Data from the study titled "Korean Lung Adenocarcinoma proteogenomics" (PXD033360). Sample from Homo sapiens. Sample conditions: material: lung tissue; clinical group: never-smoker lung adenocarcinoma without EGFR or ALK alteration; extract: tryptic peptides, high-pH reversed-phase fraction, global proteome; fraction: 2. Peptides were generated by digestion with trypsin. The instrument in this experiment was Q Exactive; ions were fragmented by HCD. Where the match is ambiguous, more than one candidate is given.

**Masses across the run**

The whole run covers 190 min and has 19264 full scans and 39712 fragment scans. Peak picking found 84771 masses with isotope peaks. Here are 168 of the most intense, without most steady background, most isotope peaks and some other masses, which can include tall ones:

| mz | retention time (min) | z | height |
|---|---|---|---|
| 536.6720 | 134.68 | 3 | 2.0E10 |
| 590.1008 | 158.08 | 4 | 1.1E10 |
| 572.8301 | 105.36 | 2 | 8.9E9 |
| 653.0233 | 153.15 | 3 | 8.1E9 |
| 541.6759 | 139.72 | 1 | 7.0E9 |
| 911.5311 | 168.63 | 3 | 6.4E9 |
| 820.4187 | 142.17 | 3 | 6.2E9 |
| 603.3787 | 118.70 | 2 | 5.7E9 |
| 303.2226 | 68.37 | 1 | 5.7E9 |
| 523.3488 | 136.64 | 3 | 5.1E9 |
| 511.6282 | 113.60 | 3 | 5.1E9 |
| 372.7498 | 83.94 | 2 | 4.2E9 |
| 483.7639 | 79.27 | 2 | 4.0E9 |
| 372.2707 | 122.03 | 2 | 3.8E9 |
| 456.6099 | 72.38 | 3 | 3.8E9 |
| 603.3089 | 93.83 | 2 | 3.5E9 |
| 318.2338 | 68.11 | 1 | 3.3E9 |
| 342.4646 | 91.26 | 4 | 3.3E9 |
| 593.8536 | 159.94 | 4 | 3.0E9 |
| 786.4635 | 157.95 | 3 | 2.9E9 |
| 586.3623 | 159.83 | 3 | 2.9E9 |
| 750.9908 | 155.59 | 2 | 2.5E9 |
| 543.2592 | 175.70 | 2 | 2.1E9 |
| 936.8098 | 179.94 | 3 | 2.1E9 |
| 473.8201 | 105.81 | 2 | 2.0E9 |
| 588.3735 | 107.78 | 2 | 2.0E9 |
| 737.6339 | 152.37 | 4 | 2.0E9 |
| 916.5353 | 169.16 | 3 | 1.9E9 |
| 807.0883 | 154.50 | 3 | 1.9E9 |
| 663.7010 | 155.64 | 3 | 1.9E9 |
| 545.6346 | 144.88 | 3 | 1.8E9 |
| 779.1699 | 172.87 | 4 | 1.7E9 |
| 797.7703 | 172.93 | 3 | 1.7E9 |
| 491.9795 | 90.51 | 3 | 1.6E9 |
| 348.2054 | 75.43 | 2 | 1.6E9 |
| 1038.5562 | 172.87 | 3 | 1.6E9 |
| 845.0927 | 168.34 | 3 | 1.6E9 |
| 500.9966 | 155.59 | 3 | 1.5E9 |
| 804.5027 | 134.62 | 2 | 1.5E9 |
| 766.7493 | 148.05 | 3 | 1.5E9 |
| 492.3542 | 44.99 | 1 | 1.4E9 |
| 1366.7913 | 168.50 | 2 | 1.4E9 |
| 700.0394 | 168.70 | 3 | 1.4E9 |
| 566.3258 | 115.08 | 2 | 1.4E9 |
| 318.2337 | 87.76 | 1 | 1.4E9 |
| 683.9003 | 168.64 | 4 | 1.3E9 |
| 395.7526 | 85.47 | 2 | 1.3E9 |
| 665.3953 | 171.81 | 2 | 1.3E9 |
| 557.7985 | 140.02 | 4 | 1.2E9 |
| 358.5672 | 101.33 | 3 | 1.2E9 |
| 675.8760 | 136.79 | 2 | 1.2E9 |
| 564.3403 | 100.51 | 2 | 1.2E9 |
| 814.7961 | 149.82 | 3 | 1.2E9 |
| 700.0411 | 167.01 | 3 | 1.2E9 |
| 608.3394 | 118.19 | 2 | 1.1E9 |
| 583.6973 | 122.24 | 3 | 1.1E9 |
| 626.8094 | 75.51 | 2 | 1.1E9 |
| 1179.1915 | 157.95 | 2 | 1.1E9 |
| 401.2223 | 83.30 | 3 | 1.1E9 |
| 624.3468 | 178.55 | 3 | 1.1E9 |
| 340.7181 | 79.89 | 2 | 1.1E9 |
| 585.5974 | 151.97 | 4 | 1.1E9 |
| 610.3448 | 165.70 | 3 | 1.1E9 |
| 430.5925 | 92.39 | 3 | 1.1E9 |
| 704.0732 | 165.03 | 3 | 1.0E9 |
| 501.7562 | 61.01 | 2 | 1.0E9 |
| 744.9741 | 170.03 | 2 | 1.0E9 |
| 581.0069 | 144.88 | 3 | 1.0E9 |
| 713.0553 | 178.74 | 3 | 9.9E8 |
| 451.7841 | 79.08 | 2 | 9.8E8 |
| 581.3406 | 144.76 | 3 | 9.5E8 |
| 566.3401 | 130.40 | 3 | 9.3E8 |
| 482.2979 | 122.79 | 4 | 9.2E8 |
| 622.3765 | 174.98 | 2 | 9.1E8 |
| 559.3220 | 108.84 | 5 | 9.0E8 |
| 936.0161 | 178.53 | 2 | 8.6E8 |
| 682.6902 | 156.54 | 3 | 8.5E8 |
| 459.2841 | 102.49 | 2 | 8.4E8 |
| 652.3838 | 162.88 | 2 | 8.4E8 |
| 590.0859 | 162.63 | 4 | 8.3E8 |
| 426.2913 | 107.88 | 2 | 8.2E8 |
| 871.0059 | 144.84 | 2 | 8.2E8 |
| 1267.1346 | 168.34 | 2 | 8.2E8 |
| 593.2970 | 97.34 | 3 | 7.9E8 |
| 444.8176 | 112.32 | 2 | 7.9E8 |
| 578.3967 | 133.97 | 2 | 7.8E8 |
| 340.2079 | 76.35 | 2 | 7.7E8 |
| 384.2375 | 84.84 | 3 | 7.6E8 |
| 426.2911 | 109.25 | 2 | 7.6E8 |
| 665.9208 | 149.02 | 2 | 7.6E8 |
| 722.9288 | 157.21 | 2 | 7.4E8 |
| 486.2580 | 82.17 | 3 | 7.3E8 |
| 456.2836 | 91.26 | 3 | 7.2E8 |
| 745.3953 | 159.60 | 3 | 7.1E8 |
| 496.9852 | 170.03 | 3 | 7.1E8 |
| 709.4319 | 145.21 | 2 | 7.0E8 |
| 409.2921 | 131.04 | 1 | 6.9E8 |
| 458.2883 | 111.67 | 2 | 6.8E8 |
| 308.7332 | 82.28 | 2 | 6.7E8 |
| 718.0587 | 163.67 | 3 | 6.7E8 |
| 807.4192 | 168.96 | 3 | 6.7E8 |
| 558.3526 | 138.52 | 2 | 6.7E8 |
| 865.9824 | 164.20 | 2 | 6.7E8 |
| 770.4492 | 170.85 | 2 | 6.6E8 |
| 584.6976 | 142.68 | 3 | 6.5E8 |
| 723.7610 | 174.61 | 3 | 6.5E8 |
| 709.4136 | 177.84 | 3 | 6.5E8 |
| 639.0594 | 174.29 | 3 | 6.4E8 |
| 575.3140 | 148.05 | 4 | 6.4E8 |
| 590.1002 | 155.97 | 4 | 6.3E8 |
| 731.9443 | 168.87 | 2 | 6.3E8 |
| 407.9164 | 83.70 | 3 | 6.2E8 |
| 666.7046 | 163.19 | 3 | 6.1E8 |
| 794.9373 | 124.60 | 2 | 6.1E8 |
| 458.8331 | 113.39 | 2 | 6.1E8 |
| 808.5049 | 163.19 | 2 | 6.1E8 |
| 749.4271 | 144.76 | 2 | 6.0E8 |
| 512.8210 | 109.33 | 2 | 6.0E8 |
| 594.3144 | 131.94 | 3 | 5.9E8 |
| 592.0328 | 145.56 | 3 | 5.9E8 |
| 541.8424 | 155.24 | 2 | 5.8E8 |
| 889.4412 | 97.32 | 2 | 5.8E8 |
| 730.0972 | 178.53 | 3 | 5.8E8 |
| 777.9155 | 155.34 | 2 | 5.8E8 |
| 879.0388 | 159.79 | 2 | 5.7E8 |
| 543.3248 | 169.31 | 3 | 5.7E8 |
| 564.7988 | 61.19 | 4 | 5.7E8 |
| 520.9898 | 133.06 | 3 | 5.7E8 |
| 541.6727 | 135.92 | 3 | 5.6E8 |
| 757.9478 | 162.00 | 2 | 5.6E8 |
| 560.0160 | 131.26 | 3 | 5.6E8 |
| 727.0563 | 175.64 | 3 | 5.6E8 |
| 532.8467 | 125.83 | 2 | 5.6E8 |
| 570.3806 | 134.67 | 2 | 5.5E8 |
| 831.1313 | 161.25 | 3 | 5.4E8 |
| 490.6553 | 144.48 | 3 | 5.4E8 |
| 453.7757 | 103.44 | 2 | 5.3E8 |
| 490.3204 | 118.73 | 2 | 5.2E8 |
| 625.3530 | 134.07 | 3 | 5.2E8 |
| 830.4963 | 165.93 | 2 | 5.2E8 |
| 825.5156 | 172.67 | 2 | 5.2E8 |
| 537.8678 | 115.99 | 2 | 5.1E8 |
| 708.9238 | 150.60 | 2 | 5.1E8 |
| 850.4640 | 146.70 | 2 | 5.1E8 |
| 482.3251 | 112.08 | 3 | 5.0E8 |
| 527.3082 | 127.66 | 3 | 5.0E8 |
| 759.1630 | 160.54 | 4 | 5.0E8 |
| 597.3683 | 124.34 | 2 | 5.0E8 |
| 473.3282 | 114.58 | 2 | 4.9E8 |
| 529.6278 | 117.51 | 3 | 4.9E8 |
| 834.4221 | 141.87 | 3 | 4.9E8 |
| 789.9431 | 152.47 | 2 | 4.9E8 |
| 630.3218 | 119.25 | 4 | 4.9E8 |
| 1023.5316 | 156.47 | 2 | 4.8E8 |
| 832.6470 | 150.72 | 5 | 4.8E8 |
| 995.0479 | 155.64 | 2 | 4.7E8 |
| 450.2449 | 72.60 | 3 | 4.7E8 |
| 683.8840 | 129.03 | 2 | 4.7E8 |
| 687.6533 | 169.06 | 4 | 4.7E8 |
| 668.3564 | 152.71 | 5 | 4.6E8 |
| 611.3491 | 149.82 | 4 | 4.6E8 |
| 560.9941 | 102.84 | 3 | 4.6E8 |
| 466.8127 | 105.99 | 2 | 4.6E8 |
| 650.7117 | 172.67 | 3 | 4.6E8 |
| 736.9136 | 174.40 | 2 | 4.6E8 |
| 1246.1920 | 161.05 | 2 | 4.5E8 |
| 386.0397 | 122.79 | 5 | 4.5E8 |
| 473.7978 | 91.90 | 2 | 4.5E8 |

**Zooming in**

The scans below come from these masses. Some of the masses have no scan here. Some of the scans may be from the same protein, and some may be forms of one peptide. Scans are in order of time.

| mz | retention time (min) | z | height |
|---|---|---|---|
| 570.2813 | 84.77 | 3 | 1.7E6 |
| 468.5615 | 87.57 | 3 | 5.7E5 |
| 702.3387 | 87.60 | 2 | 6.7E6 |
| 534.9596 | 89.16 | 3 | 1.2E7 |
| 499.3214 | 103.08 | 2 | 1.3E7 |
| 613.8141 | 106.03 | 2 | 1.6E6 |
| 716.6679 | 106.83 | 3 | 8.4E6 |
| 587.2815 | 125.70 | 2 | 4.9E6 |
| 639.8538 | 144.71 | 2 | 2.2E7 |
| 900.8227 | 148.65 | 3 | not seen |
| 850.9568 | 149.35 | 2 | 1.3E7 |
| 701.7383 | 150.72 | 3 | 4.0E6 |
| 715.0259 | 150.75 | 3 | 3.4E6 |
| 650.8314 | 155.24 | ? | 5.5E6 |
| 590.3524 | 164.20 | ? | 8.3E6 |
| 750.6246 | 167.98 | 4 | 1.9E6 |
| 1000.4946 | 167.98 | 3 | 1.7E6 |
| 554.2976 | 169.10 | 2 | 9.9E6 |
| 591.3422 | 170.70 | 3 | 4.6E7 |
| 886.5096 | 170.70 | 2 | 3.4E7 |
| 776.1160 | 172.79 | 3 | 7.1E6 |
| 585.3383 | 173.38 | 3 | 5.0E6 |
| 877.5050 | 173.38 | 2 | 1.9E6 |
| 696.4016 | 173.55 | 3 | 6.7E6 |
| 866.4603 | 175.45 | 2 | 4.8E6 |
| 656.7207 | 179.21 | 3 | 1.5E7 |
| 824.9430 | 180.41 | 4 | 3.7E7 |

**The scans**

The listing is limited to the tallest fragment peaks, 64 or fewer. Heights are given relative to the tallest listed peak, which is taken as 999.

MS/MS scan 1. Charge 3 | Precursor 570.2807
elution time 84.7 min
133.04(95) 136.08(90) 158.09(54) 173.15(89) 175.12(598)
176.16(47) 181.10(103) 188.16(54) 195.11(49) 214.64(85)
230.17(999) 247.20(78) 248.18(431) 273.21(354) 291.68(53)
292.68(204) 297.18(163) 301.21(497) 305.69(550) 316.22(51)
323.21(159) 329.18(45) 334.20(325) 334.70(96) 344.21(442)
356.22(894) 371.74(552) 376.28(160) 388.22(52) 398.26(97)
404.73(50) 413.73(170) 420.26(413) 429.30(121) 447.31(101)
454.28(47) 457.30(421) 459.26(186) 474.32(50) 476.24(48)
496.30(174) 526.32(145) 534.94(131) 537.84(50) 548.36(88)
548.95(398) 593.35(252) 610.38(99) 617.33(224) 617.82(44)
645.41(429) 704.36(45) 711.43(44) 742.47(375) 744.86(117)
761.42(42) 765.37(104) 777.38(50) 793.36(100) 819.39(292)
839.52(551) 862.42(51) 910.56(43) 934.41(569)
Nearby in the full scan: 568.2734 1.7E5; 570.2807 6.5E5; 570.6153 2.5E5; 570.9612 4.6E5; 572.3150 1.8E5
Best match: [TMT6plex]-NLC[Carbamidomethyl]SDDTPM[Oxidation]VRR 99%
From: Serine/threonine-protein phosphatase 2A 65 kDa regulatory subunit A alpha isoform (PPP2R1A, P30153)
Fragment annotation: 133.04 -> imm. C(cam); 158.09 -> y1-17; 175.12 -> y1; 230.17 -> whole tag; 316.22 -> a1; 329.18 -> y5-17^2; 344.21 -> b1; 356.22 -> y6-64^2; 388.22 -> y6^2; 429.30 -> a2; 457.30 -> b2; 548.95 -> prec-64^3; 610.38 -> y5-64; 617.33 -> b3; 704.36 -> b4; 711.43 -> y6-64; 819.39 -> b5; 934.41 -> b6

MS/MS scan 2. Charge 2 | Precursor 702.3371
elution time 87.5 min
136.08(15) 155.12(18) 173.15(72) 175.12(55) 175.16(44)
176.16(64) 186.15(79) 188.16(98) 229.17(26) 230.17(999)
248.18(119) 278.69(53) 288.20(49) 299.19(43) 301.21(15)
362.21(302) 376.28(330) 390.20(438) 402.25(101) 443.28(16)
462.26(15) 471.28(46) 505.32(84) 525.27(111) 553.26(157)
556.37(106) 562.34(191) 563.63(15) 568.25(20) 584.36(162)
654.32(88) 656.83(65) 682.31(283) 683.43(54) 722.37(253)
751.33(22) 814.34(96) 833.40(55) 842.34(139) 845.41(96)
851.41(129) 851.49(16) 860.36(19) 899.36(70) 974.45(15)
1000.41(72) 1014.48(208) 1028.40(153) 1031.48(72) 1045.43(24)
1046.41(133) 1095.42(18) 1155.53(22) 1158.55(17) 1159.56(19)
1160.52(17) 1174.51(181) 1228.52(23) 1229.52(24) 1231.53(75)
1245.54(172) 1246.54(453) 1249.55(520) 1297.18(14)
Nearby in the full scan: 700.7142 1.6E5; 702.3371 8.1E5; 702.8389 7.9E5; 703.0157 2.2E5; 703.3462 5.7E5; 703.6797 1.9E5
Best match: [TMT6plex]-C[Carbamidomethyl]YEC[Carbamidomethyl]GEK[TMT6plex] 99%
From: Serine/arginine-rich splicing factor 7 (SRSF7, Q16629)
Fragment annotation: 136.08 -> imm. Y; 230.17 -> whole tag; 362.21 -> a1; 376.28 -> y1; 390.20 -> b1; 505.32 -> y2; 525.27 -> a2; 553.26 -> b2; 562.34 -> y3; 654.32 -> a3; 682.31 -> b3; 722.37 -> y4; 814.34 -> a4; 833.40 -> y5-18; 842.34 -> b4; 851.41 -> y5; 899.36 -> b5; 1000.41 -> a6; 1014.48 -> y6; 1028.40 -> b6

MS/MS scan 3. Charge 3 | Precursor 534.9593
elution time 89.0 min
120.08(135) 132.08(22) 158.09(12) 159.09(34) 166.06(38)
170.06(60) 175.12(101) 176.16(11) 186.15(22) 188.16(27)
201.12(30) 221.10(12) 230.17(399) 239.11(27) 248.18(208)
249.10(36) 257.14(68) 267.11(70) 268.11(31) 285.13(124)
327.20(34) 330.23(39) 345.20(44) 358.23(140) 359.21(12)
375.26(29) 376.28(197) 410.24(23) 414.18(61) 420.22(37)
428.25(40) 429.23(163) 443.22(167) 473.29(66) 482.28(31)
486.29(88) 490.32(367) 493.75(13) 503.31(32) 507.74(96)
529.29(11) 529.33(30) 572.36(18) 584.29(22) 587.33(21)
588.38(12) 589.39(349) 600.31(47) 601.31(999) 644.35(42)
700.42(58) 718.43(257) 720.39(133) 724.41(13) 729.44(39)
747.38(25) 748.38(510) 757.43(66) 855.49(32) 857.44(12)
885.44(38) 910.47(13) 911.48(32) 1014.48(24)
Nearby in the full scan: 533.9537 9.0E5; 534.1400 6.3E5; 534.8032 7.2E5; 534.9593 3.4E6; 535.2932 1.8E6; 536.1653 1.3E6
Best match: [TMT6plex]-QQDFHEVNK[TMT6plex] 99%
From: Sciellin (SCEL, O95171)
Fragment annotation: 120.08 -> imm. F; 230.17 -> whole tag; 239.11 -> int(HE-28); 249.10 -> int(HE-18); 257.14 -> int(FH-28); 267.11 -> int(HE); 285.13 -> int(FH); 330.23 -> a1; 358.23 -> b1; 376.28 -> y1; 414.18 -> int(FHE); 428.25 -> y5^2; 443.22 -> b5^2; 473.29 -> y2-17; 486.29 -> b2; 490.32 -> y2; 507.74 -> b6^2; 529.29 -> prec-17^3; 572.36 -> y3-17; 584.29 -> b3-17; 589.39 -> y3; 601.31 -> b3; 700.42 -> y4-18; 718.43 -> y4; 720.39 -> a4; 748.38 -> b4; 855.49 -> y5; 857.44 -> a5; 885.44 -> b5; 1014.48 -> b6

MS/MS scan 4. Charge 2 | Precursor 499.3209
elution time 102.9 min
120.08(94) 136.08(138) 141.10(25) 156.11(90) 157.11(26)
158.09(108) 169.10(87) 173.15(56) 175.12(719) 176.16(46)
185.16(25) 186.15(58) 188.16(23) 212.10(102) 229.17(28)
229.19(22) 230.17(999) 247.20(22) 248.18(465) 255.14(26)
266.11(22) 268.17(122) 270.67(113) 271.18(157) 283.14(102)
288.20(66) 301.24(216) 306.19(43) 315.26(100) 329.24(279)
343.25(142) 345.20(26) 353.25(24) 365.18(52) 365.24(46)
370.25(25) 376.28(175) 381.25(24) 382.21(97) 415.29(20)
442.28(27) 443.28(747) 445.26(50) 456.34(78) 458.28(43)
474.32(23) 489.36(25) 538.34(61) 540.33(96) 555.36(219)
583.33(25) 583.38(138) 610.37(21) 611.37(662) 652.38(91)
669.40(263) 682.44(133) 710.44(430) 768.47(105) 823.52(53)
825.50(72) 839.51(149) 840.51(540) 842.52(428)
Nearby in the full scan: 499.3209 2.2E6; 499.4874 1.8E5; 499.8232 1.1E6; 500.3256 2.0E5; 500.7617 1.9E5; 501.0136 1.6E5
Best match: [TMT6plex]-VNPAVIR 99%
From: Sciellin (SCEL, O95171)
Fragment annotation: 141.10 -> int(PA-28); 157.11 -> y1-18; 158.09 -> y1-17; 169.10 -> int(PA); 175.12 -> y1; 212.10 -> int(NP); 230.17 -> whole tag; 268.17 -> int(PAV); 271.18 -> y2-17; 283.14 -> int(NPA); 288.20 -> y2; 301.24 -> a1; 329.24 -> b1; 370.25 -> y3-17; 381.25 -> int(PAVI); 382.21 -> int(NPAV); 415.29 -> a2; 443.28 -> b2; 538.34 -> y5-17; 540.33 -> b3; 555.36 -> y5; 583.38 -> a4; 611.37 -> b4; 652.38 -> y6-17; 669.40 -> y6; 682.44 -> a5; 710.44 -> b5; 823.52 -> b6

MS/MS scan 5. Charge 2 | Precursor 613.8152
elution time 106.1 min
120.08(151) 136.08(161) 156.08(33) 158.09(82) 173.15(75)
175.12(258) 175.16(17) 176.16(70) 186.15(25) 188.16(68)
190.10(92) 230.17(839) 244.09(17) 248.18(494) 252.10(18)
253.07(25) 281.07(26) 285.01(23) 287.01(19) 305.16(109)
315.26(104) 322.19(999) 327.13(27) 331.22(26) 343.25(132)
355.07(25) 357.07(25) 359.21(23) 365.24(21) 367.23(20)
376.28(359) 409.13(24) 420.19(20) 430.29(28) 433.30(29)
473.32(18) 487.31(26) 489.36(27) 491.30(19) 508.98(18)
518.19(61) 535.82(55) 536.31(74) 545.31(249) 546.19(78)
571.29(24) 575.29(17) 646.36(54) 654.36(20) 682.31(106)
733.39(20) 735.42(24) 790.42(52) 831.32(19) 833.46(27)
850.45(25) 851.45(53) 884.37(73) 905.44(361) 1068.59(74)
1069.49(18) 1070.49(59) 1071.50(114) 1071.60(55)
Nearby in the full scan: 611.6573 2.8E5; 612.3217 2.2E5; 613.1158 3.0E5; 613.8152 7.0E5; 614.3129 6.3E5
Best match: [TMT6plex]-ISDTSGDFR 99%
From: Annexin A2 (ANXA2, P07355) (or a close relative)
Fragment annotation: 120.08 -> imm. F; 158.09 -> y1-17; 175.12 -> y1; 230.17 -> whole tag; 305.16 -> y2-17; 315.26 -> a1; 322.19 -> y2; 343.25 -> b1; 420.19 -> y3-17; 430.29 -> b2; 545.31 -> b3; 646.36 -> b4; 682.31 -> y6; 733.39 -> b5; 790.42 -> b6; 884.37 -> y8; 905.44 -> b7

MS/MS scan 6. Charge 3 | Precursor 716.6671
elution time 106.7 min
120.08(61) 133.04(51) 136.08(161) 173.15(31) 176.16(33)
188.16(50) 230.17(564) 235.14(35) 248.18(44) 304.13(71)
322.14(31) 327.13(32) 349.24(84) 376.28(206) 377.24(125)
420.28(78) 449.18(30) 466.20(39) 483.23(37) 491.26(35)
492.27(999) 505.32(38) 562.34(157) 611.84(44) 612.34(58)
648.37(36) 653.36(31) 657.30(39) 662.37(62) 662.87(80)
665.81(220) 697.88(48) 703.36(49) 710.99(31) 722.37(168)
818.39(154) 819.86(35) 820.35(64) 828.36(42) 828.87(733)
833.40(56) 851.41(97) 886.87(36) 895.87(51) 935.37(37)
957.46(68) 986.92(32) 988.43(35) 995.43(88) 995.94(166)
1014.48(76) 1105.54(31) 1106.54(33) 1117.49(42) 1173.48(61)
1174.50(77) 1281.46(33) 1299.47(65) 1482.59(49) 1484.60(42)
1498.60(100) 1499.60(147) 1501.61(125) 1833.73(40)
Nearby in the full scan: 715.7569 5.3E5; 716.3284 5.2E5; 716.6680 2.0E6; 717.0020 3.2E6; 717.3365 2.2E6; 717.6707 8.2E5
Compared with scan 2, the neutral mass is about 744.32 Da heavier. The peaks in common include scan 2's y1, y2, y3, y4, y5 and y6.
Best match: [TMT6plex]-FDPNDRC[Carbamidomethyl]YEC[Carbamidomethyl]GEK[TMT6plex] 99%
From: Serine/arginine-rich splicing factor 7 (SRSF7, Q16629)
Fragment annotation: 120.08 -> imm. F; 133.04 -> imm. C(cam); 136.08 -> imm. Y; 230.17 -> whole tag; 327.13 -> int(DPN); 349.24 -> a1; 376.28 -> y1; 377.24 -> b1; 483.23 -> int(PNDR); 492.27 -> b2; 505.32 -> y2; 562.34 -> y3; 657.30 -> y8-17^2; 665.81 -> y8^2; 703.36 -> b4; 710.99 -> prec-17^3; 722.37 -> y4; 818.39 -> b5; 819.86 -> y11-18^2; 820.35 -> y11-17^2; 828.87 -> y11^2; 833.40 -> y5-18; 851.41 -> y5; 886.87 -> b12^2; 957.46 -> b6-17; 1014.48 -> y6; 1117.49 -> b7-17; 1174.50 -> y7

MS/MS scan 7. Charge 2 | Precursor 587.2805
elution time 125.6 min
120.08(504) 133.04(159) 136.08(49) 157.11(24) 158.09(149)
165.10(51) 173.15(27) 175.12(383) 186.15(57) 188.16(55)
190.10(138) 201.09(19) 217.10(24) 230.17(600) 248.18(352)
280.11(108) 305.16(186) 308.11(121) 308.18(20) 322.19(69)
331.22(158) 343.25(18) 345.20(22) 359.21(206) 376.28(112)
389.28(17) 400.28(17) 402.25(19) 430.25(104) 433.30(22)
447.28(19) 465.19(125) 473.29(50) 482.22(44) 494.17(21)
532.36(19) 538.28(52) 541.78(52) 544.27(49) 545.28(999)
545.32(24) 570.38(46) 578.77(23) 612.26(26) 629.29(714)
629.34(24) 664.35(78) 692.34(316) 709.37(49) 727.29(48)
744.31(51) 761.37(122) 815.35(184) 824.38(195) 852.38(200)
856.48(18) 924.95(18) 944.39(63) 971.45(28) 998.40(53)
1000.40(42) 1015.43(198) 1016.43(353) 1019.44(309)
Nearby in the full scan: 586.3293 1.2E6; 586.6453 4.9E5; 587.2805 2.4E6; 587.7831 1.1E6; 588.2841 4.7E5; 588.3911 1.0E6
Best match: [TMT6plex]-EADFC[Carbamidomethyl]FR 99%
From: Vacuolar protein sorting-associated protein 18 homolog (VPS18, Q9P253)
Fragment annotation: 120.08 -> imm. F; 133.04 -> imm. C(cam); 157.11 -> y1-18; 158.09 -> y1-17; 175.12 -> y1; 230.17 -> whole tag; 280.11 -> int(FC[Carbamidomethyl]-28); 305.16 -> y2-17; 308.11 -> int(FC[Carbamidomethyl]); 322.19 -> y2; 331.22 -> a1; 359.21 -> b1; 402.25 -> a2; 430.25 -> b2; 465.19 -> y3-17; 482.22 -> y3; 494.17 -> int(ADFC[Carbamidomethyl]); 545.28 -> b3; 578.77 -> prec-17^2; 612.26 -> y4-17; 629.29 -> y4; 664.35 -> a4; 692.34 -> b4; 727.29 -> y5-17; 744.31 -> y5; 815.35 -> y6; 824.38 -> a5; 852.38 -> b5

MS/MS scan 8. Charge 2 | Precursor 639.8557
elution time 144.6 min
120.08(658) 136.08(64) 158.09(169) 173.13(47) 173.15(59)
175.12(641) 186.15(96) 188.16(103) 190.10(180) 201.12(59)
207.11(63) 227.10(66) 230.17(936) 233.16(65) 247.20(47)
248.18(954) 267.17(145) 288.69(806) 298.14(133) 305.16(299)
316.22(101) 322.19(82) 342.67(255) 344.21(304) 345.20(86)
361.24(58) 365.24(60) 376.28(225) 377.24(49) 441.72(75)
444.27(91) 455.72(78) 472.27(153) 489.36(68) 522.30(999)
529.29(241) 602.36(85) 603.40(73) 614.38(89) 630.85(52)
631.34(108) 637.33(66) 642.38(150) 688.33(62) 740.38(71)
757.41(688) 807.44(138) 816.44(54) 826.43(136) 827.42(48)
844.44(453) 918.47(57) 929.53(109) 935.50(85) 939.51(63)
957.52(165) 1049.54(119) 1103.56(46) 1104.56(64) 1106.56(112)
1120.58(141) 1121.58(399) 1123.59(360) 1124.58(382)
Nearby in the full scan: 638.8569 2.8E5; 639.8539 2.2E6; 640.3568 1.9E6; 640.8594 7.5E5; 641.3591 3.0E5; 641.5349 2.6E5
Best match: [TMT6plex]-NQGLDSLFR 99%
From: Sciellin (SCEL, O95171)
Fragment annotation: 120.08 -> imm. F; 158.09 -> y1-17; 173.13 -> int(SL-28); 175.12 -> y1; 201.12 -> int(SL); 230.17 -> whole tag; 305.16 -> y2-17; 316.22 -> a1; 322.19 -> y2; 344.21 -> b1; 444.27 -> a2; 472.27 -> b2; 522.30 -> y4; 529.29 -> b3; 614.38 -> a4; 630.85 -> prec-18^2; 631.34 -> prec-17^2; 637.33 -> y5; 642.38 -> b4; 740.38 -> b5-17; 757.41 -> b5; 807.44 -> y7; 816.44 -> a6; 826.43 -> b6-18; 827.42 -> b6-17; 844.44 -> b6; 918.47 -> y8-17; 929.53 -> a7; 935.50 -> y8; 939.51 -> b7-18; 957.52 -> b7

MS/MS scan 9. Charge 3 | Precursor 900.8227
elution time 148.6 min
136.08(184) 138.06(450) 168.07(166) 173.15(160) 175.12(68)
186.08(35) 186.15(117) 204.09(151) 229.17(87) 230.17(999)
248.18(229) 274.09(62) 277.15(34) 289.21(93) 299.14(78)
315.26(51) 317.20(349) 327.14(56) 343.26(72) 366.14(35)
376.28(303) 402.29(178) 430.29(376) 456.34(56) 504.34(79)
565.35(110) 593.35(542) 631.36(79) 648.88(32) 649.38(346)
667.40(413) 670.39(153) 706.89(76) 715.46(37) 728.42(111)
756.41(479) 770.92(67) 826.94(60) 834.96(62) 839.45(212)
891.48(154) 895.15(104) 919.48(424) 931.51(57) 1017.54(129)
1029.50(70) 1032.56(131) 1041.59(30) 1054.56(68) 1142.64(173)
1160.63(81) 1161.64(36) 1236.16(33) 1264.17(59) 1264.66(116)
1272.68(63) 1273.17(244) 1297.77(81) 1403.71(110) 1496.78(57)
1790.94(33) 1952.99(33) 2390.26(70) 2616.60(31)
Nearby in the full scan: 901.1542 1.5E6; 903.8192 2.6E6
Best match: [TMT6plex]-SLYYYIQQDTK[TMT6plex]GDYQK[TMT6plex] 99%
From: Annexin A2 (ANXA2, P07355) (or a close relative)
Fragment annotation: 136.08 -> imm. Y; 230.17 -> whole tag; 277.15 -> int(LY); 289.21 -> a1; 299.14 -> int(YY-28); 317.20 -> b1; 327.14 -> int(YY); 376.28 -> y1; 402.29 -> a2; 430.29 -> b2; 504.34 -> y2; 565.35 -> a3; 593.35 -> b3; 631.36 -> int(DTK[TMT6plex]G); 649.38 -> y7^2; 667.40 -> y3; 706.89 -> y8^2; 728.42 -> a4; 756.41 -> b4; 770.92 -> y9^2; 834.96 -> y10^2; 839.45 -> y5; 891.48 -> a5; 895.15 -> prec-17^3; 919.48 -> b5; 931.51 -> b11^2; 1017.54 -> b13^2; 1032.56 -> b6; 1054.56 -> y13^2; 1160.63 -> b7; 1403.71 -> b9

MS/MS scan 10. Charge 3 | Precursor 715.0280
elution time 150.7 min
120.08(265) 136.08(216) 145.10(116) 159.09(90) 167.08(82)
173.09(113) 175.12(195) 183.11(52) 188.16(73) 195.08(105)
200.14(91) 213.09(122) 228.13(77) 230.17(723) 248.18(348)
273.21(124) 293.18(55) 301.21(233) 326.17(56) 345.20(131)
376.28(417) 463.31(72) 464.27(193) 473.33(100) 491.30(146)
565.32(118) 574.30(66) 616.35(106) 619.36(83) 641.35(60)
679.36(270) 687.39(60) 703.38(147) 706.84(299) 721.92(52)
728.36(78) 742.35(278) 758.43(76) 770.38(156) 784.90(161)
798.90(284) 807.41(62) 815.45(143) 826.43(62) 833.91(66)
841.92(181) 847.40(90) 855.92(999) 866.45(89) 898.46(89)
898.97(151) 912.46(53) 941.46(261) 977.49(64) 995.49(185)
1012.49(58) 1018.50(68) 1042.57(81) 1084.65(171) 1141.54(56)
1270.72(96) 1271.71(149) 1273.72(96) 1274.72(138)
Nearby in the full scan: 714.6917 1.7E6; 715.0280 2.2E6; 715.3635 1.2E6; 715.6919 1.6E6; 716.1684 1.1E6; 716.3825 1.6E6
Best match: [TMT6plex]-AYTNFDAERDALNIETA 90%
From: Annexin A2 (ANXA2, P07355) (or a close relative)
Fragment annotation: 120.08 -> imm. F; 136.08 -> imm. Y; 173.09 -> y2-18; 200.14 -> int(LN-28); 228.13 -> int(LN); 230.17 -> whole tag; 273.21 -> a1; 301.21 -> b1; 464.27 -> b2; 565.32 -> b3; 679.36 -> b4; 706.84 -> b10^2; 742.35 -> b11^2; 798.90 -> b12^2; 826.43 -> b5; 847.40 -> b13-17^2; 855.92 -> b13^2; 912.46 -> b14^2; 941.46 -> b6; 1012.49 -> b7; 1018.50 -> b16-18^2; 1141.54 -> b8

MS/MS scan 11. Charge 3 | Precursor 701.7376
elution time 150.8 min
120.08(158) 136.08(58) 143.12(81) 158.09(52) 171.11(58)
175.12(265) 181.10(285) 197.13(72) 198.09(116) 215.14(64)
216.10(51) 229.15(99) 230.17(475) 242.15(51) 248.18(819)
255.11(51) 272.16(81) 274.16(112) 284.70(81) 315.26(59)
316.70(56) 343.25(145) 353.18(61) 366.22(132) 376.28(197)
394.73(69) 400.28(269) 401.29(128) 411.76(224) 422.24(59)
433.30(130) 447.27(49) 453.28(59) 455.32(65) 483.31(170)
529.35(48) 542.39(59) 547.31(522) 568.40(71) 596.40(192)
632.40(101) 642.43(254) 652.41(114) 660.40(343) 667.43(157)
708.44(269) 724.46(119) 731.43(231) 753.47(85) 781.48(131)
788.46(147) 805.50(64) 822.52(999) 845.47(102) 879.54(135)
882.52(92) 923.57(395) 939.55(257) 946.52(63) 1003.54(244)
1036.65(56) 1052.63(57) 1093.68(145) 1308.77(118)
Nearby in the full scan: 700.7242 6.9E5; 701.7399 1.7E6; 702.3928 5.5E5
Best match: [TMT6plex]-LGM[Oxidation]IAGGTGITPM[Oxidation]LQLIR 90%
From: NADH-cytochrome b5 reductase 2 (CYB5R2, Q6BCY4) (or a close relative)
Fragment annotation: 158.09 -> y1-17; 175.12 -> y1; 198.09 -> int(GGT-18); 216.10 -> int(GGT); 230.17 -> whole tag; 242.15 -> int(IAG); 272.16 -> int(TGI); 315.26 -> a1; 343.25 -> b1; 400.28 -> b2; 401.29 -> y3; 483.31 -> b3-64; 529.35 -> y4; 547.31 -> b3; 596.40 -> b4-64; 632.40 -> a4; 642.43 -> y5; 660.40 -> b4; 667.43 -> b5-64; 724.46 -> b6-64; 731.43 -> b5; 781.48 -> b7-64; 788.46 -> b6; 822.52 -> y7-64; 845.47 -> b7; 882.52 -> b8-64; 923.57 -> y8-64; 939.55 -> b9-64; 946.52 -> b8; 1003.54 -> b9; 1036.65 -> y9-64; 1052.63 -> b10-64; 1093.68 -> y10-64; 1308.77 -> y13-64

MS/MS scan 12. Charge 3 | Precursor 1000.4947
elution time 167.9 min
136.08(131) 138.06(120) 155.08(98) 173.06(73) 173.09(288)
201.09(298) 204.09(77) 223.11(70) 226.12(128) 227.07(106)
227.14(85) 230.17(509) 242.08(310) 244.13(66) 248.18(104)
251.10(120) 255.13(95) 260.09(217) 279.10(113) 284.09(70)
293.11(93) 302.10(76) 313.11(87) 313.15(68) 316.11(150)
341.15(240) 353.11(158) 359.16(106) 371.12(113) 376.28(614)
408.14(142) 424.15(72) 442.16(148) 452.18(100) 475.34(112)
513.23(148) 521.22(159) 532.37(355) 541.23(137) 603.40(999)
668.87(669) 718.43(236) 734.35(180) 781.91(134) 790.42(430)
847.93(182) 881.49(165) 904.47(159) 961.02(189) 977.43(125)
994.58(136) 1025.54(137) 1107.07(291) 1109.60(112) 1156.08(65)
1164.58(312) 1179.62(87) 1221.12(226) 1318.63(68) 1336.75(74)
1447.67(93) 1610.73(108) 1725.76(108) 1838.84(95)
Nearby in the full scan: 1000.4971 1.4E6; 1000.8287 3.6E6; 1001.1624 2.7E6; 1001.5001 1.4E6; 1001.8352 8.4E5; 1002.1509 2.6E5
Best match: AEDGSVIDYELIDQDARDLYDAGVK[TMT6plex] 99%
From: Annexin A2 (ANXA2, P07355)
Fragment annotation: 136.08 -> imm. Y; 173.06 -> int(DG); 173.09 -> a2; 201.09 -> b2; 226.12 -> int(GSV-18); 230.17 -> whole tag; 242.08 -> int(DGS-18); 244.13 -> int(GSV); 251.10 -> int(DY-28); 260.09 -> int(DGS); 279.10 -> int(DY); 284.09 -> int(EDG-18); 293.11 -> int(YE); 302.10 -> int(EDG); 316.11 -> b3; 359.16 -> int(DGSV); 376.28 -> y1; 408.14 -> int(DYE); 442.16 -> b5-18; 475.34 -> y2; 521.22 -> int(IDYE); 532.37 -> y3; 541.23 -> b6-18; 603.40 -> y4; 668.87 -> y10^2; 718.43 -> y5; 781.91 -> y12-17^2; 790.42 -> y12^2; 847.93 -> y13^2; 881.49 -> y6; 904.47 -> y14^2; 961.02 -> y15^2; 994.58 -> y7; 1025.54 -> y16^2; 1107.07 -> y17^2; 1109.60 -> y8; 1156.08 -> y18-17^2; 1164.58 -> y18^2; 1221.12 -> y19^2; 1336.75 -> y10

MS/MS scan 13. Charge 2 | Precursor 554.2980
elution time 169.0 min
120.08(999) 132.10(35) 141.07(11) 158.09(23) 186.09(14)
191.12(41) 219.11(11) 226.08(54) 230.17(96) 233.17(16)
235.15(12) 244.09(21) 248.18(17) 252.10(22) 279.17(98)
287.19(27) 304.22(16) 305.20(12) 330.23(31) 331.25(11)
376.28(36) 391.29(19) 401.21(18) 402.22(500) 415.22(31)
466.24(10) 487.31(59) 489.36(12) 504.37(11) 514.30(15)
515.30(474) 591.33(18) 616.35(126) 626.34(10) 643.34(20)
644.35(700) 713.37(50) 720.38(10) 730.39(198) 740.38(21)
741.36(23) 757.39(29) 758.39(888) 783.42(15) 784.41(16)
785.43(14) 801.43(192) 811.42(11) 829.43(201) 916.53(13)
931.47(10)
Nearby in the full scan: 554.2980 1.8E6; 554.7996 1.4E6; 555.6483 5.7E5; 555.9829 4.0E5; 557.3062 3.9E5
Best match: [TMT6plex]-GDLENAFL 99%
From: Annexin A2 (ANXA2, P07355) (or a close relative)
Fragment annotation: 120.08 -> imm. F; 132.10 -> y1; 158.09 -> int(NA-28); 186.09 -> int(NA); 191.12 -> int(AF-28); 219.11 -> int(AF); 226.08 -> int(EN-18); 230.17 -> whole tag; 244.09 -> int(EN); 279.17 -> y2; 287.19 -> b1; 402.22 -> b2; 487.31 -> a3; 515.30 -> b3; 616.35 -> a4; 626.34 -> b4-18; 644.35 -> b4; 730.39 -> a5; 740.38 -> b5-18; 741.36 -> b5-17; 758.39 -> b5; 801.43 -> a6; 811.42 -> b6-18; 829.43 -> b6

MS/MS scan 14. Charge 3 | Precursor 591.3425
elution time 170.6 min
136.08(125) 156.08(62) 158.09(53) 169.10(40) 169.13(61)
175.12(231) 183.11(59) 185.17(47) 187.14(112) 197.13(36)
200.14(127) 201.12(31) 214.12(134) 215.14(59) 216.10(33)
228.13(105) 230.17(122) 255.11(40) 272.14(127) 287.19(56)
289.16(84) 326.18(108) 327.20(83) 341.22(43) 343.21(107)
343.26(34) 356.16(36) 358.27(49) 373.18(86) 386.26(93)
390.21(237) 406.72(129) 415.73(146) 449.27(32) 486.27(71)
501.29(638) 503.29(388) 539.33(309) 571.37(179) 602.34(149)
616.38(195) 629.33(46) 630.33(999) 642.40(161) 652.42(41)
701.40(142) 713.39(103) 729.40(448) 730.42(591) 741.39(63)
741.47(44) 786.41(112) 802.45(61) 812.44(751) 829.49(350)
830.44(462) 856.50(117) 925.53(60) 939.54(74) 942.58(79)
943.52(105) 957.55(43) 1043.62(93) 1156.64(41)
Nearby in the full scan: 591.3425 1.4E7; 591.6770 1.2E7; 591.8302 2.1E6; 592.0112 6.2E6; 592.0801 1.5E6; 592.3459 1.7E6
Best match: [TMT6plex]-GVDEVTIVNILTNR 99%
From: Annexin A2 (ANXA2, P07355)
Fragment annotation: 158.09 -> y1-17; 175.12 -> y1; 183.11 -> int(VT-18); 187.14 -> int(TI-28); 197.13 -> int(TI-18); 200.14 -> int(NI-28); 201.12 -> int(VT); 214.12 -> int(VN); 215.14 -> int(TI); 216.10 -> int(TN); 228.13 -> int(NI); 230.17 -> whole tag; 272.14 -> y2-17; 287.19 -> b1; 289.16 -> y2; 327.20 -> int(IVN); 341.22 -> int(NIL); 358.27 -> a2; 373.18 -> y3-17; 386.26 -> b2; 390.21 -> y3; 486.27 -> y4-17; 501.29 -> b3; 503.29 -> y4; 602.34 -> a4; 616.38 -> y5; 630.33 -> b4; 701.40 -> a5; 713.39 -> y6-17; 729.40 -> b5; 730.42 -> y6; 802.45 -> a6; 812.44 -> b6-18; 829.49 -> y7; 830.44 -> b6; 925.53 -> b7-18; 942.58 -> y8; 943.52 -> b7; 1043.62 -> y9; 1156.64 -> b9

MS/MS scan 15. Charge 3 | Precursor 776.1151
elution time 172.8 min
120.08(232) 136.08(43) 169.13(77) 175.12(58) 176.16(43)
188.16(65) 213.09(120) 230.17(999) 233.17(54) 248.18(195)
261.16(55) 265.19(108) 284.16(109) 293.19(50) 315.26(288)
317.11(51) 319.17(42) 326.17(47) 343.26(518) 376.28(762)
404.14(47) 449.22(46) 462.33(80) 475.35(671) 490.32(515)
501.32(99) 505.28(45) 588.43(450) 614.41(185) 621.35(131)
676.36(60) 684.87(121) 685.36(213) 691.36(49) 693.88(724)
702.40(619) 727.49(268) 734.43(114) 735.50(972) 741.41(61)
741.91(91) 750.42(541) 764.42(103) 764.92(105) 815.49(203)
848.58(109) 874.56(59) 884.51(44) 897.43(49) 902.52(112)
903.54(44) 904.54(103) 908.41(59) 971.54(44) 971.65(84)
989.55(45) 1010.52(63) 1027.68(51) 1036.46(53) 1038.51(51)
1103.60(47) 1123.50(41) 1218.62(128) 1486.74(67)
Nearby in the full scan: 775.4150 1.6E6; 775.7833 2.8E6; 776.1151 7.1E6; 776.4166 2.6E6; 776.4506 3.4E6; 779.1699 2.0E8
Best match: [TMT6plex]-IFPDLSSNDM[Oxidation]LLFIVK[TMT6plex] 90%
From: Coiled-coil and C2 domain-containing protein 1A (CC2D1A, Q6P1N0)
Fragment annotation: 120.08 -> imm. F; 213.09 -> int(PD); 230.17 -> whole tag; 233.17 -> int(LF-28); 261.16 -> int(LF); 315.26 -> a1; 317.11 -> int(SND); 326.17 -> int(PDL); 343.26 -> b1; 376.28 -> y1; 404.14 -> int(SSND); 462.33 -> a2; 475.35 -> y2; 490.32 -> b2; 588.43 -> y3; 702.40 -> b4; 735.50 -> y4; 815.49 -> b5; 848.58 -> y5; 884.51 -> b6-18; 902.52 -> b6; 971.54 -> b7-18; 989.55 -> b7; 1103.60 -> b8; 1218.62 -> b9

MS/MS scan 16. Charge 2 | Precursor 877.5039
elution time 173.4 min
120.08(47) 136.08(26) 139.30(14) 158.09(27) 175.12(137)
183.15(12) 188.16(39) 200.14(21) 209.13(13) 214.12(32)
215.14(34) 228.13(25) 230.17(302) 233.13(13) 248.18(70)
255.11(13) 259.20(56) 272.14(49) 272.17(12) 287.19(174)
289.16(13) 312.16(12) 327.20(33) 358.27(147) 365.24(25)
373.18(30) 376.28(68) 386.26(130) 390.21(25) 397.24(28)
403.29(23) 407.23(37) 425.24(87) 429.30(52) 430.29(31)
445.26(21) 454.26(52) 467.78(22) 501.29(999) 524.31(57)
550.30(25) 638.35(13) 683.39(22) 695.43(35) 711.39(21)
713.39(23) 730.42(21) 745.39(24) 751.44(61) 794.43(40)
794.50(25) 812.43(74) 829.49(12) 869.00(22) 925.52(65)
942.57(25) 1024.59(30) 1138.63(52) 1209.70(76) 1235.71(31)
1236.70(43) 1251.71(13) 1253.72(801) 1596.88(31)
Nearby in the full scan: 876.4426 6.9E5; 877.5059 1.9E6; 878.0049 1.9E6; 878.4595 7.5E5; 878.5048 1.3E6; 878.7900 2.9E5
Compared with scan 14, the neutral mass is about 18.01 Da lighter. Recurring here: that scan's b2, b3, y1, y2, y3, y6, y7 and y8. Moved by the same mass: that scan's b5 to 711.39, b6 to 812.43, b7 to 925.52, b9 to 1138.63.
Best match: [TMT6plex]-GVDE[Dehydrated]VTIVNILTNR 85%
From: Annexin A2 (ANXA2, P07355)
Fragment annotation: 158.09 -> y1-17; 175.12 -> y1; 200.14 -> int(NI-28); 214.12 -> int(VN); 215.14 -> int(TI); 228.13 -> int(NI); 230.17 -> whole tag; 259.20 -> a1; 272.14 -> y2-17; 287.19 -> b1; 289.16 -> y2; 312.16 -> int(E[Dehydrated]VT); 327.20 -> int(IVN); 358.27 -> a2; 373.18 -> y3-17; 386.26 -> b2; 390.21 -> y3; 425.24 -> int(E[Dehydrated]VTI); 501.29 -> b3; 683.39 -> a5; 711.39 -> b5; 713.39 -> y6-17; 730.42 -> y6; 794.43 -> b6-18; 812.43 -> b6; 829.49 -> y7; 869.00 -> prec-17^2; 925.52 -> b7; 942.57 -> y8; 1024.59 -> b8; 1138.63 -> b9; 1235.71 -> y11-18; 1236.70 -> y11-17; 1251.71 -> b10; 1253.72 -> y11

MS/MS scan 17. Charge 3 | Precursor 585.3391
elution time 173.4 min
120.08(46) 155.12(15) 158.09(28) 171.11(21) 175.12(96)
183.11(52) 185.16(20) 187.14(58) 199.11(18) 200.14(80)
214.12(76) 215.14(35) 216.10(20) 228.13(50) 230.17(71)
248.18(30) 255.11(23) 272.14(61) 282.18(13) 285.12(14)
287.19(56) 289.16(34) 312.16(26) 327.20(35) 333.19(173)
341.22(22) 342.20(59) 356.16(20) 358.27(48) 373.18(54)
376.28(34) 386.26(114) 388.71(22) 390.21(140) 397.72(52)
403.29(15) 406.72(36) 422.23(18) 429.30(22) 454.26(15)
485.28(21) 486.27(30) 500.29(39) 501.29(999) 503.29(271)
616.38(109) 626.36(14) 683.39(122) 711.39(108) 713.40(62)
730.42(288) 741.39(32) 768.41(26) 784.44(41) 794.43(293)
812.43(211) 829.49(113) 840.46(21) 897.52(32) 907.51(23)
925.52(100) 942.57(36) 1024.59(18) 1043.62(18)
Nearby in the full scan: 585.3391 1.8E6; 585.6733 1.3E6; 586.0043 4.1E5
The same neutral mass as scan 16, in a different charge state and at about the same time. Shared peaks include that scan's b7, b8, y1, y2, y3, y6, y7 and y8.
Best match: [TMT6plex]-GVDE[Dehydrated]VTIVNILTNR 85%
From: Annexin A2 (ANXA2, P07355)
Fragment annotation: 158.09 -> y1-17; 175.12 -> y1; 187.14 -> int(TI-28); 200.14 -> int(NI-28); 214.12 -> int(VN); 215.14 -> int(TI); 216.10 -> int(TN); 228.13 -> int(NI); 230.17 -> whole tag; 272.14 -> y2-17; 287.19 -> b1; 289.16 -> y2; 312.16 -> int(E[Dehydrated]VT); 327.20 -> int(IVN); 341.22 -> int(NIL); 358.27 -> a2; 373.18 -> y3-17; 386.26 -> b2; 390.21 -> y3; 485.28 -> y4-18; 486.27 -> y4-17; 501.29 -> b3; 503.29 -> y4; 616.38 -> y5; 683.39 -> a5; 711.39 -> b5; 713.40 -> y6-17; 730.42 -> y6; 784.44 -> a6; 794.43 -> b6-18; 812.43 -> b6; 829.49 -> y7; 897.52 -> a7; 907.51 -> b7-18; 925.52 -> b7; 942.57 -> y8; 1024.59 -> b8; 1043.62 -> y9

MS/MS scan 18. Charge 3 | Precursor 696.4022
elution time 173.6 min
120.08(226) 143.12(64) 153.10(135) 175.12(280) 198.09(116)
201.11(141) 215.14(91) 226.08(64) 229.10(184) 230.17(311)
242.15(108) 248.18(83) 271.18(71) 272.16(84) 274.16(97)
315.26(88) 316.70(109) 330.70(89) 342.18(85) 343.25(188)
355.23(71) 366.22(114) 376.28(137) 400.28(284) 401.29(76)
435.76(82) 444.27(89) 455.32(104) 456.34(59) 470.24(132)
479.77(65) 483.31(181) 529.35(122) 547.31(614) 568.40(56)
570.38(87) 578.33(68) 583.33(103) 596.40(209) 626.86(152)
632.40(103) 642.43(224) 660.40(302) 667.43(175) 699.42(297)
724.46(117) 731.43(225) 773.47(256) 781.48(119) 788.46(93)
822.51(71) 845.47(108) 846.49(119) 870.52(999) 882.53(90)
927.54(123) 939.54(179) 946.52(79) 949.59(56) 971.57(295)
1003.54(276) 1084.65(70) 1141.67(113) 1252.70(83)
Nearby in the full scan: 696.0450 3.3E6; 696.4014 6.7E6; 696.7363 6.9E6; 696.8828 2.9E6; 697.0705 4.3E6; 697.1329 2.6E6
Against scan 11, this peptide measures about 16.01 Da lighter. Recurring here: that scan's b6, b7, b8, b9, y1, y3, y4 and y5.
Best match: [TMT6plex]-LGM[Oxidation]IAGGTGITPMLQLIR 99%
From: NADH-cytochrome b5 reductase 2 (CYB5R2, Q6BCY4) (or a close relative)
Fragment annotation: 175.12 -> y1; 201.11 -> int(PM-28); 215.14 -> int(IT); 229.10 -> int(PM); 230.17 -> whole tag; 242.15 -> int(LQ); 271.18 -> y2-17; 272.16 -> int(TGI); 315.26 -> a1; 342.18 -> int(PML); 343.25 -> b1; 355.23 -> int(LQL); 400.28 -> b2; 401.29 -> y3; 435.76 -> y7^2; 470.24 -> int(PMLQ); 483.31 -> b3-64; 529.35 -> y4; 547.31 -> b3; 583.33 -> int(PMLQL); 596.40 -> b4-64; 632.40 -> a4; 642.43 -> y5; 660.40 -> b4; 667.43 -> b5-64; 724.46 -> b6-64; 731.43 -> b5; 773.47 -> y6; 781.48 -> b7-64; 788.46 -> b6; 845.47 -> b7; 870.52 -> y7; 882.53 -> b8-64; 939.54 -> b9-64; 946.52 -> b8; 971.57 -> y8; 1003.54 -> b9; 1084.65 -> y9; 1141.67 -> y10

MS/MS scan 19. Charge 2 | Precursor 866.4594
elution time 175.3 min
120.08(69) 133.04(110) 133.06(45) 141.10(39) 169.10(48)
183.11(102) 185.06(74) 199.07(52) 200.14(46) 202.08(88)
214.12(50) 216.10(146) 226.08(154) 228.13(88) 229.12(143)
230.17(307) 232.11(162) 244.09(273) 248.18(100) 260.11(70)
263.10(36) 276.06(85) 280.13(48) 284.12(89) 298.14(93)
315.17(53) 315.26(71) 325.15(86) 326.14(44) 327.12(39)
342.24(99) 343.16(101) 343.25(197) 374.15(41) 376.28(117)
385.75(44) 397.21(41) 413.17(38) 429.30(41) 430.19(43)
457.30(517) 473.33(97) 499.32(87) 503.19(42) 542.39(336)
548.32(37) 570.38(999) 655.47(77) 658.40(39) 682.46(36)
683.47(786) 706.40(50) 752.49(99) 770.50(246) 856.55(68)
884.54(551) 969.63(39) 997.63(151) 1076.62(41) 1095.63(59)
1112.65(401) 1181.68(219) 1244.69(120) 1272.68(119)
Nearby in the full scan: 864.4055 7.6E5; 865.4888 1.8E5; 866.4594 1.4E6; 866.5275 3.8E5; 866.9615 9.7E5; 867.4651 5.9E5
Best match: [TMT6plex]-LNIISNLDC[Carbamidomethyl]VNEV 99%
From: Serine/threonine-protein phosphatase 2A 65 kDa regulatory subunit A alpha isoform (PPP2R1A, P30153) (or a close relative)
Fragment annotation: 133.04 -> imm. C(cam); 200.14 -> int(NI-28); 202.08 -> int(SN); 214.12 -> int(VN); 216.10 -> int(NE-28); 226.08 -> int(NE-18); 228.13 -> int(NI); 229.12 -> y2-18; 230.17 -> whole tag; 232.11 -> int(C[Carbamidomethyl]V-28); 244.09 -> int(NE); 260.11 -> int(C[Carbamidomethyl]V); 276.06 -> int(DC[Carbamidomethyl]); 315.17 -> int(ISN); 315.26 -> a1; 343.16 -> y3-18; 343.25 -> b1; 374.15 -> int(C[Carbamidomethyl]VN); 429.30 -> a2; 430.19 -> int(SNLD); 457.30 -> b2; 503.19 -> int(NLDC[Carbamidomethyl]); 542.39 -> a3; 570.38 -> b3; 655.47 -> a4; 683.47 -> b4; 752.49 -> b5-18; 770.50 -> b5; 856.55 -> a6; 884.54 -> b6; 969.63 -> a7; 997.63 -> b7; 1095.63 -> b8-17; 1112.65 -> b8; 1244.69 -> a9; 1272.68 -> b9

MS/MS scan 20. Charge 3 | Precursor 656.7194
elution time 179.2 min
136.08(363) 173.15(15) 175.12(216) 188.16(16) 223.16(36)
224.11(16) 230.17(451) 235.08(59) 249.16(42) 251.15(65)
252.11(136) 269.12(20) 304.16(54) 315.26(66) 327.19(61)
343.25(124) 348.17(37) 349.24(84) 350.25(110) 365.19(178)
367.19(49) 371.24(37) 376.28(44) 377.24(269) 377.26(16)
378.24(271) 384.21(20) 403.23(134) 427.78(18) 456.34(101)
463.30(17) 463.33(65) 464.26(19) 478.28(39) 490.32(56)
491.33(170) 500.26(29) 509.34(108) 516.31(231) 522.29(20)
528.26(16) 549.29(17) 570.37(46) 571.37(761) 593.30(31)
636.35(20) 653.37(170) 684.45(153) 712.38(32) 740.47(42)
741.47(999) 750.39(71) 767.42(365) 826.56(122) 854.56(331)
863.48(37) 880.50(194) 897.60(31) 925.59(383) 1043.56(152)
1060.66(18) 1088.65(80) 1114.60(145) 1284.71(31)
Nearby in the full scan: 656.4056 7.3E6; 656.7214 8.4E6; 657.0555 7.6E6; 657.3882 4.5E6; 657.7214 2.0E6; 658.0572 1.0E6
Best match: [TMT6plex]-ILDIGLAYINHLVER 99%
From: Vacuolar protein sorting-associated protein 41 homolog (VPS41, P49754)
Fragment annotation: 136.08 -> imm. Y; 175.12 -> y1; 223.16 -> int(HL-28); 224.11 -> int(NH-28); 230.17 -> whole tag; 251.15 -> int(HL); 252.11 -> int(NH); 304.16 -> y2; 315.26 -> a1; 327.19 -> y5^2; 343.25 -> b1; 365.19 -> int(INH); 384.21 -> y6^2; 403.23 -> y3; 456.34 -> b2; 464.26 -> int(NHLV); 478.28 -> int(INHL); 516.31 -> y4; 522.29 -> y8^2; 528.26 -> int(YINH); 549.29 -> y9-17^2; 571.37 -> b3; 636.35 -> y5-17; 653.37 -> y5; 684.45 -> b4; 741.47 -> b5; 750.39 -> y6-17; 767.42 -> y6; 826.56 -> a6; 854.56 -> b6; 863.48 -> y7-17; 880.50 -> y7; 897.60 -> a7; 925.59 -> b7; 1043.56 -> y8; 1060.66 -> a8; 1088.65 -> b8; 1114.60 -> y9; 1284.71 -> y11

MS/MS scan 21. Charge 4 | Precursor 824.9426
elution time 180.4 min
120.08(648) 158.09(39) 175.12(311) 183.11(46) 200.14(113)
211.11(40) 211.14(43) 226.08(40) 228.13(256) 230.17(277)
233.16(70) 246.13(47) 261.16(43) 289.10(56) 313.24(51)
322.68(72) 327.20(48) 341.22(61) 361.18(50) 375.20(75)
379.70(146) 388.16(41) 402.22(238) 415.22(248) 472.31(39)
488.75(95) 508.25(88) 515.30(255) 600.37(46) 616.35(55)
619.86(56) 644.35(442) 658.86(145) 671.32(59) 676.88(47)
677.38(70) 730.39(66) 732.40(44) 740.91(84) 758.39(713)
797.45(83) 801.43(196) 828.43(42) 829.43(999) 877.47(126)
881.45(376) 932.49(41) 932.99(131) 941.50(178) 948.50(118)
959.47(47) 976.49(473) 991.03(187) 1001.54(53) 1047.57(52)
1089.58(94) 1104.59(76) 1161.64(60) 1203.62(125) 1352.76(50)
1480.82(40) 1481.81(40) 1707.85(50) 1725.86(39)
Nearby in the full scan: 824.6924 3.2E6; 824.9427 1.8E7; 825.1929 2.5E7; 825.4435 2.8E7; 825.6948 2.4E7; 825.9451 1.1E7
Against scan 13, this peptide measures about 2189.16 Da heavier. Recurring here: that scan's b2, b3, b4, b5 and b6.
Best match: [TMT6plex]-GDLENAFLNLVQC[Carbamidomethyl]IQNK[TMT6plex]PLYFADR 99%
From: Annexin A2 (ANXA2, P07355)
Fragment annotation: 120.08 -> imm. F; 158.09 -> y1-17; 175.12 -> y1; 200.14 -> int(LN-28); 211.14 -> int(PL); 228.13 -> int(LN); 230.17 -> whole tag; 233.16 -> int(FL-28); 261.16 -> int(FL); 289.10 -> int(QC[Carbamidomethyl]); 327.20 -> int(NLV); 341.22 -> int(LNL); 361.18 -> y3; 375.20 -> int(FLN); 388.16 -> int(VQC[Carbamidomethyl]); 402.22 -> b2; 472.31 -> int(NK[TMT6plex]); 508.25 -> y4; 515.30 -> b3; 600.37 -> int(QNK[TMT6plex]); 616.35 -> a4; 619.86 -> y8^2; 644.35 -> b4; 671.32 -> y5; 676.88 -> y9^2; 677.38 -> y9^2 M+1; 730.39 -> a5; 732.40 -> y10-17^2; 740.91 -> y10^2; 758.39 -> b5; 797.45 -> y11^2; 801.43 -> a6; 829.43 -> b6; 877.47 -> y12^2; 881.45 -> y7; 932.49 -> y13-18^2; 932.99 -> y13-17^2; 941.50 -> y13^2; 948.50 -> a7; 959.47 -> b7-17; 976.49 -> b7; 991.03 -> y14^2; 1047.57 -> y15^2; 1089.58 -> b8; 1104.59 -> y16^2; 1203.62 -> b9; 1352.76 -> y9; 1480.82 -> y10; 1481.81 -> y10 M+1

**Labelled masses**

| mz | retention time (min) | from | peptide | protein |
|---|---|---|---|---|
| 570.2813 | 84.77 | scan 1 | [TMT6plex]-NLC[Carbamidomethyl]SDDTPM[Oxidation]VRR | PPP2R1A |
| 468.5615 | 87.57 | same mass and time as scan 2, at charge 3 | [TMT6plex]-C[Carbamidomethyl]YEC[Carbamidomethyl]GEK[TMT6plex] | SRSF7 |
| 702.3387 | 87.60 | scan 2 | [TMT6plex]-C[Carbamidomethyl]YEC[Carbamidomethyl]GEK[TMT6plex] | SRSF7 |
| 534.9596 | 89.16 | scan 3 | [TMT6plex]-QQDFHEVNK[TMT6plex] | SCEL |
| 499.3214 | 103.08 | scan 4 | [TMT6plex]-VNPAVIR | SCEL |
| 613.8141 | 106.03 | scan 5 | [TMT6plex]-ISDTSGDFR | ANXA2 (or a close relative) |
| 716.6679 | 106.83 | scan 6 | [TMT6plex]-FDPNDRC[Carbamidomethyl]YEC[Carbamidomethyl]GEK[TMT6plex] | SRSF7 |
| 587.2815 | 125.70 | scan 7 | [TMT6plex]-EADFC[Carbamidomethyl]FR | VPS18 |
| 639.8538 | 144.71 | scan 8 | [TMT6plex]-NQGLDSLFR | SCEL |
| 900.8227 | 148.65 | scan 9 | [TMT6plex]-SLYYYIQQDTK[TMT6plex]GDYQK[TMT6plex] | ANXA2 (or a close relative) |
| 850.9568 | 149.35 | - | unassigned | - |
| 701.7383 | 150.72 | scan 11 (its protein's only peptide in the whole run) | [TMT6plex]-LGM[Oxidation]IAGGTGITPM[Oxidation]LQLIR | CYB5R2 (or a close relative) (rests on one peptide) |
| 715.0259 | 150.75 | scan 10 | [TMT6plex]-AYTNFDAERDALNIETA | ANXA2 (or a close relative) |
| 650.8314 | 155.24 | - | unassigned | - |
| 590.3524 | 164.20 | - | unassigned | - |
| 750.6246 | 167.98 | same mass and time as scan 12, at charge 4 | AEDGSVIDYELIDQDARDLYDAGVK[TMT6plex] | ANXA2 |
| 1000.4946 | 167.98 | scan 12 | AEDGSVIDYELIDQDARDLYDAGVK[TMT6plex] | ANXA2 |
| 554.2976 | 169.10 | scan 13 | [TMT6plex]-GDLENAFL | ANXA2 (or a close relative) |
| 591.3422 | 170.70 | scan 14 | [TMT6plex]-GVDEVTIVNILTNR | ANXA2 |
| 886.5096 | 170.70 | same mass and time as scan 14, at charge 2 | [TMT6plex]-GVDEVTIVNILTNR | ANXA2 |
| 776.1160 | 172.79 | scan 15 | [TMT6plex]-IFPDLSSNDM[Oxidation]LLFIVK[TMT6plex] | CC2D1A |
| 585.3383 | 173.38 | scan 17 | [TMT6plex]-GVDE[Dehydrated]VTIVNILTNR | ANXA2 |
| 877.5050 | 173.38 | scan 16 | [TMT6plex]-GVDE[Dehydrated]VTIVNILTNR | ANXA2 |
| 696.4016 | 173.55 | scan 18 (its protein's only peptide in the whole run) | [TMT6plex]-LGM[Oxidation]IAGGTGITPMLQLIR | CYB5R2 (or a close relative) (rests on one peptide) |
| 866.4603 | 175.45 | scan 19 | [TMT6plex]-LNIISNLDC[Carbamidomethyl]VNEV | PPP2R1A (or a close relative) |
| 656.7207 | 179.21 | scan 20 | [TMT6plex]-ILDIGLAYINHLVER | VPS41 |
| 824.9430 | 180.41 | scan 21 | [TMT6plex]-GDLENAFLNLVQC[Carbamidomethyl]IQNK[TMT6plex]PLYFADR | ANXA2 |

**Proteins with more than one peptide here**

- Scans 1 and 19: 2 peptides of Serine/threonine-protein phosphatase 2A 65 kDa regulatory subunit A alpha isoform (PPP2R1A, P30153). These scans cover residues 172-183 and 382-394 of its 589 residues. 1 of the peptides could also come from a close relative.
- Scans 2 and 6: 2 peptides of Serine/arginine-rich splicing factor 7 (SRSF7, Q16629). These scans cover residues 100-112 of its 238 residues.
- Scans 3, 4 and 8: 3 peptides of Sciellin (SCEL, O95171). These scans cover residues 27-35, 267-275 and 514-520 of its 688 residues.
- Scans 5, 9, 10, 12, 13, 14, 16, 17 and 21: 7 peptides of Annexin A2 (ANXA2, P07355). These scans cover residues 29-45, 50-63, 160-168, 180-204, 250-273 and 314-329 of its 339 residues. 4 of the peptides could also come from a close relative.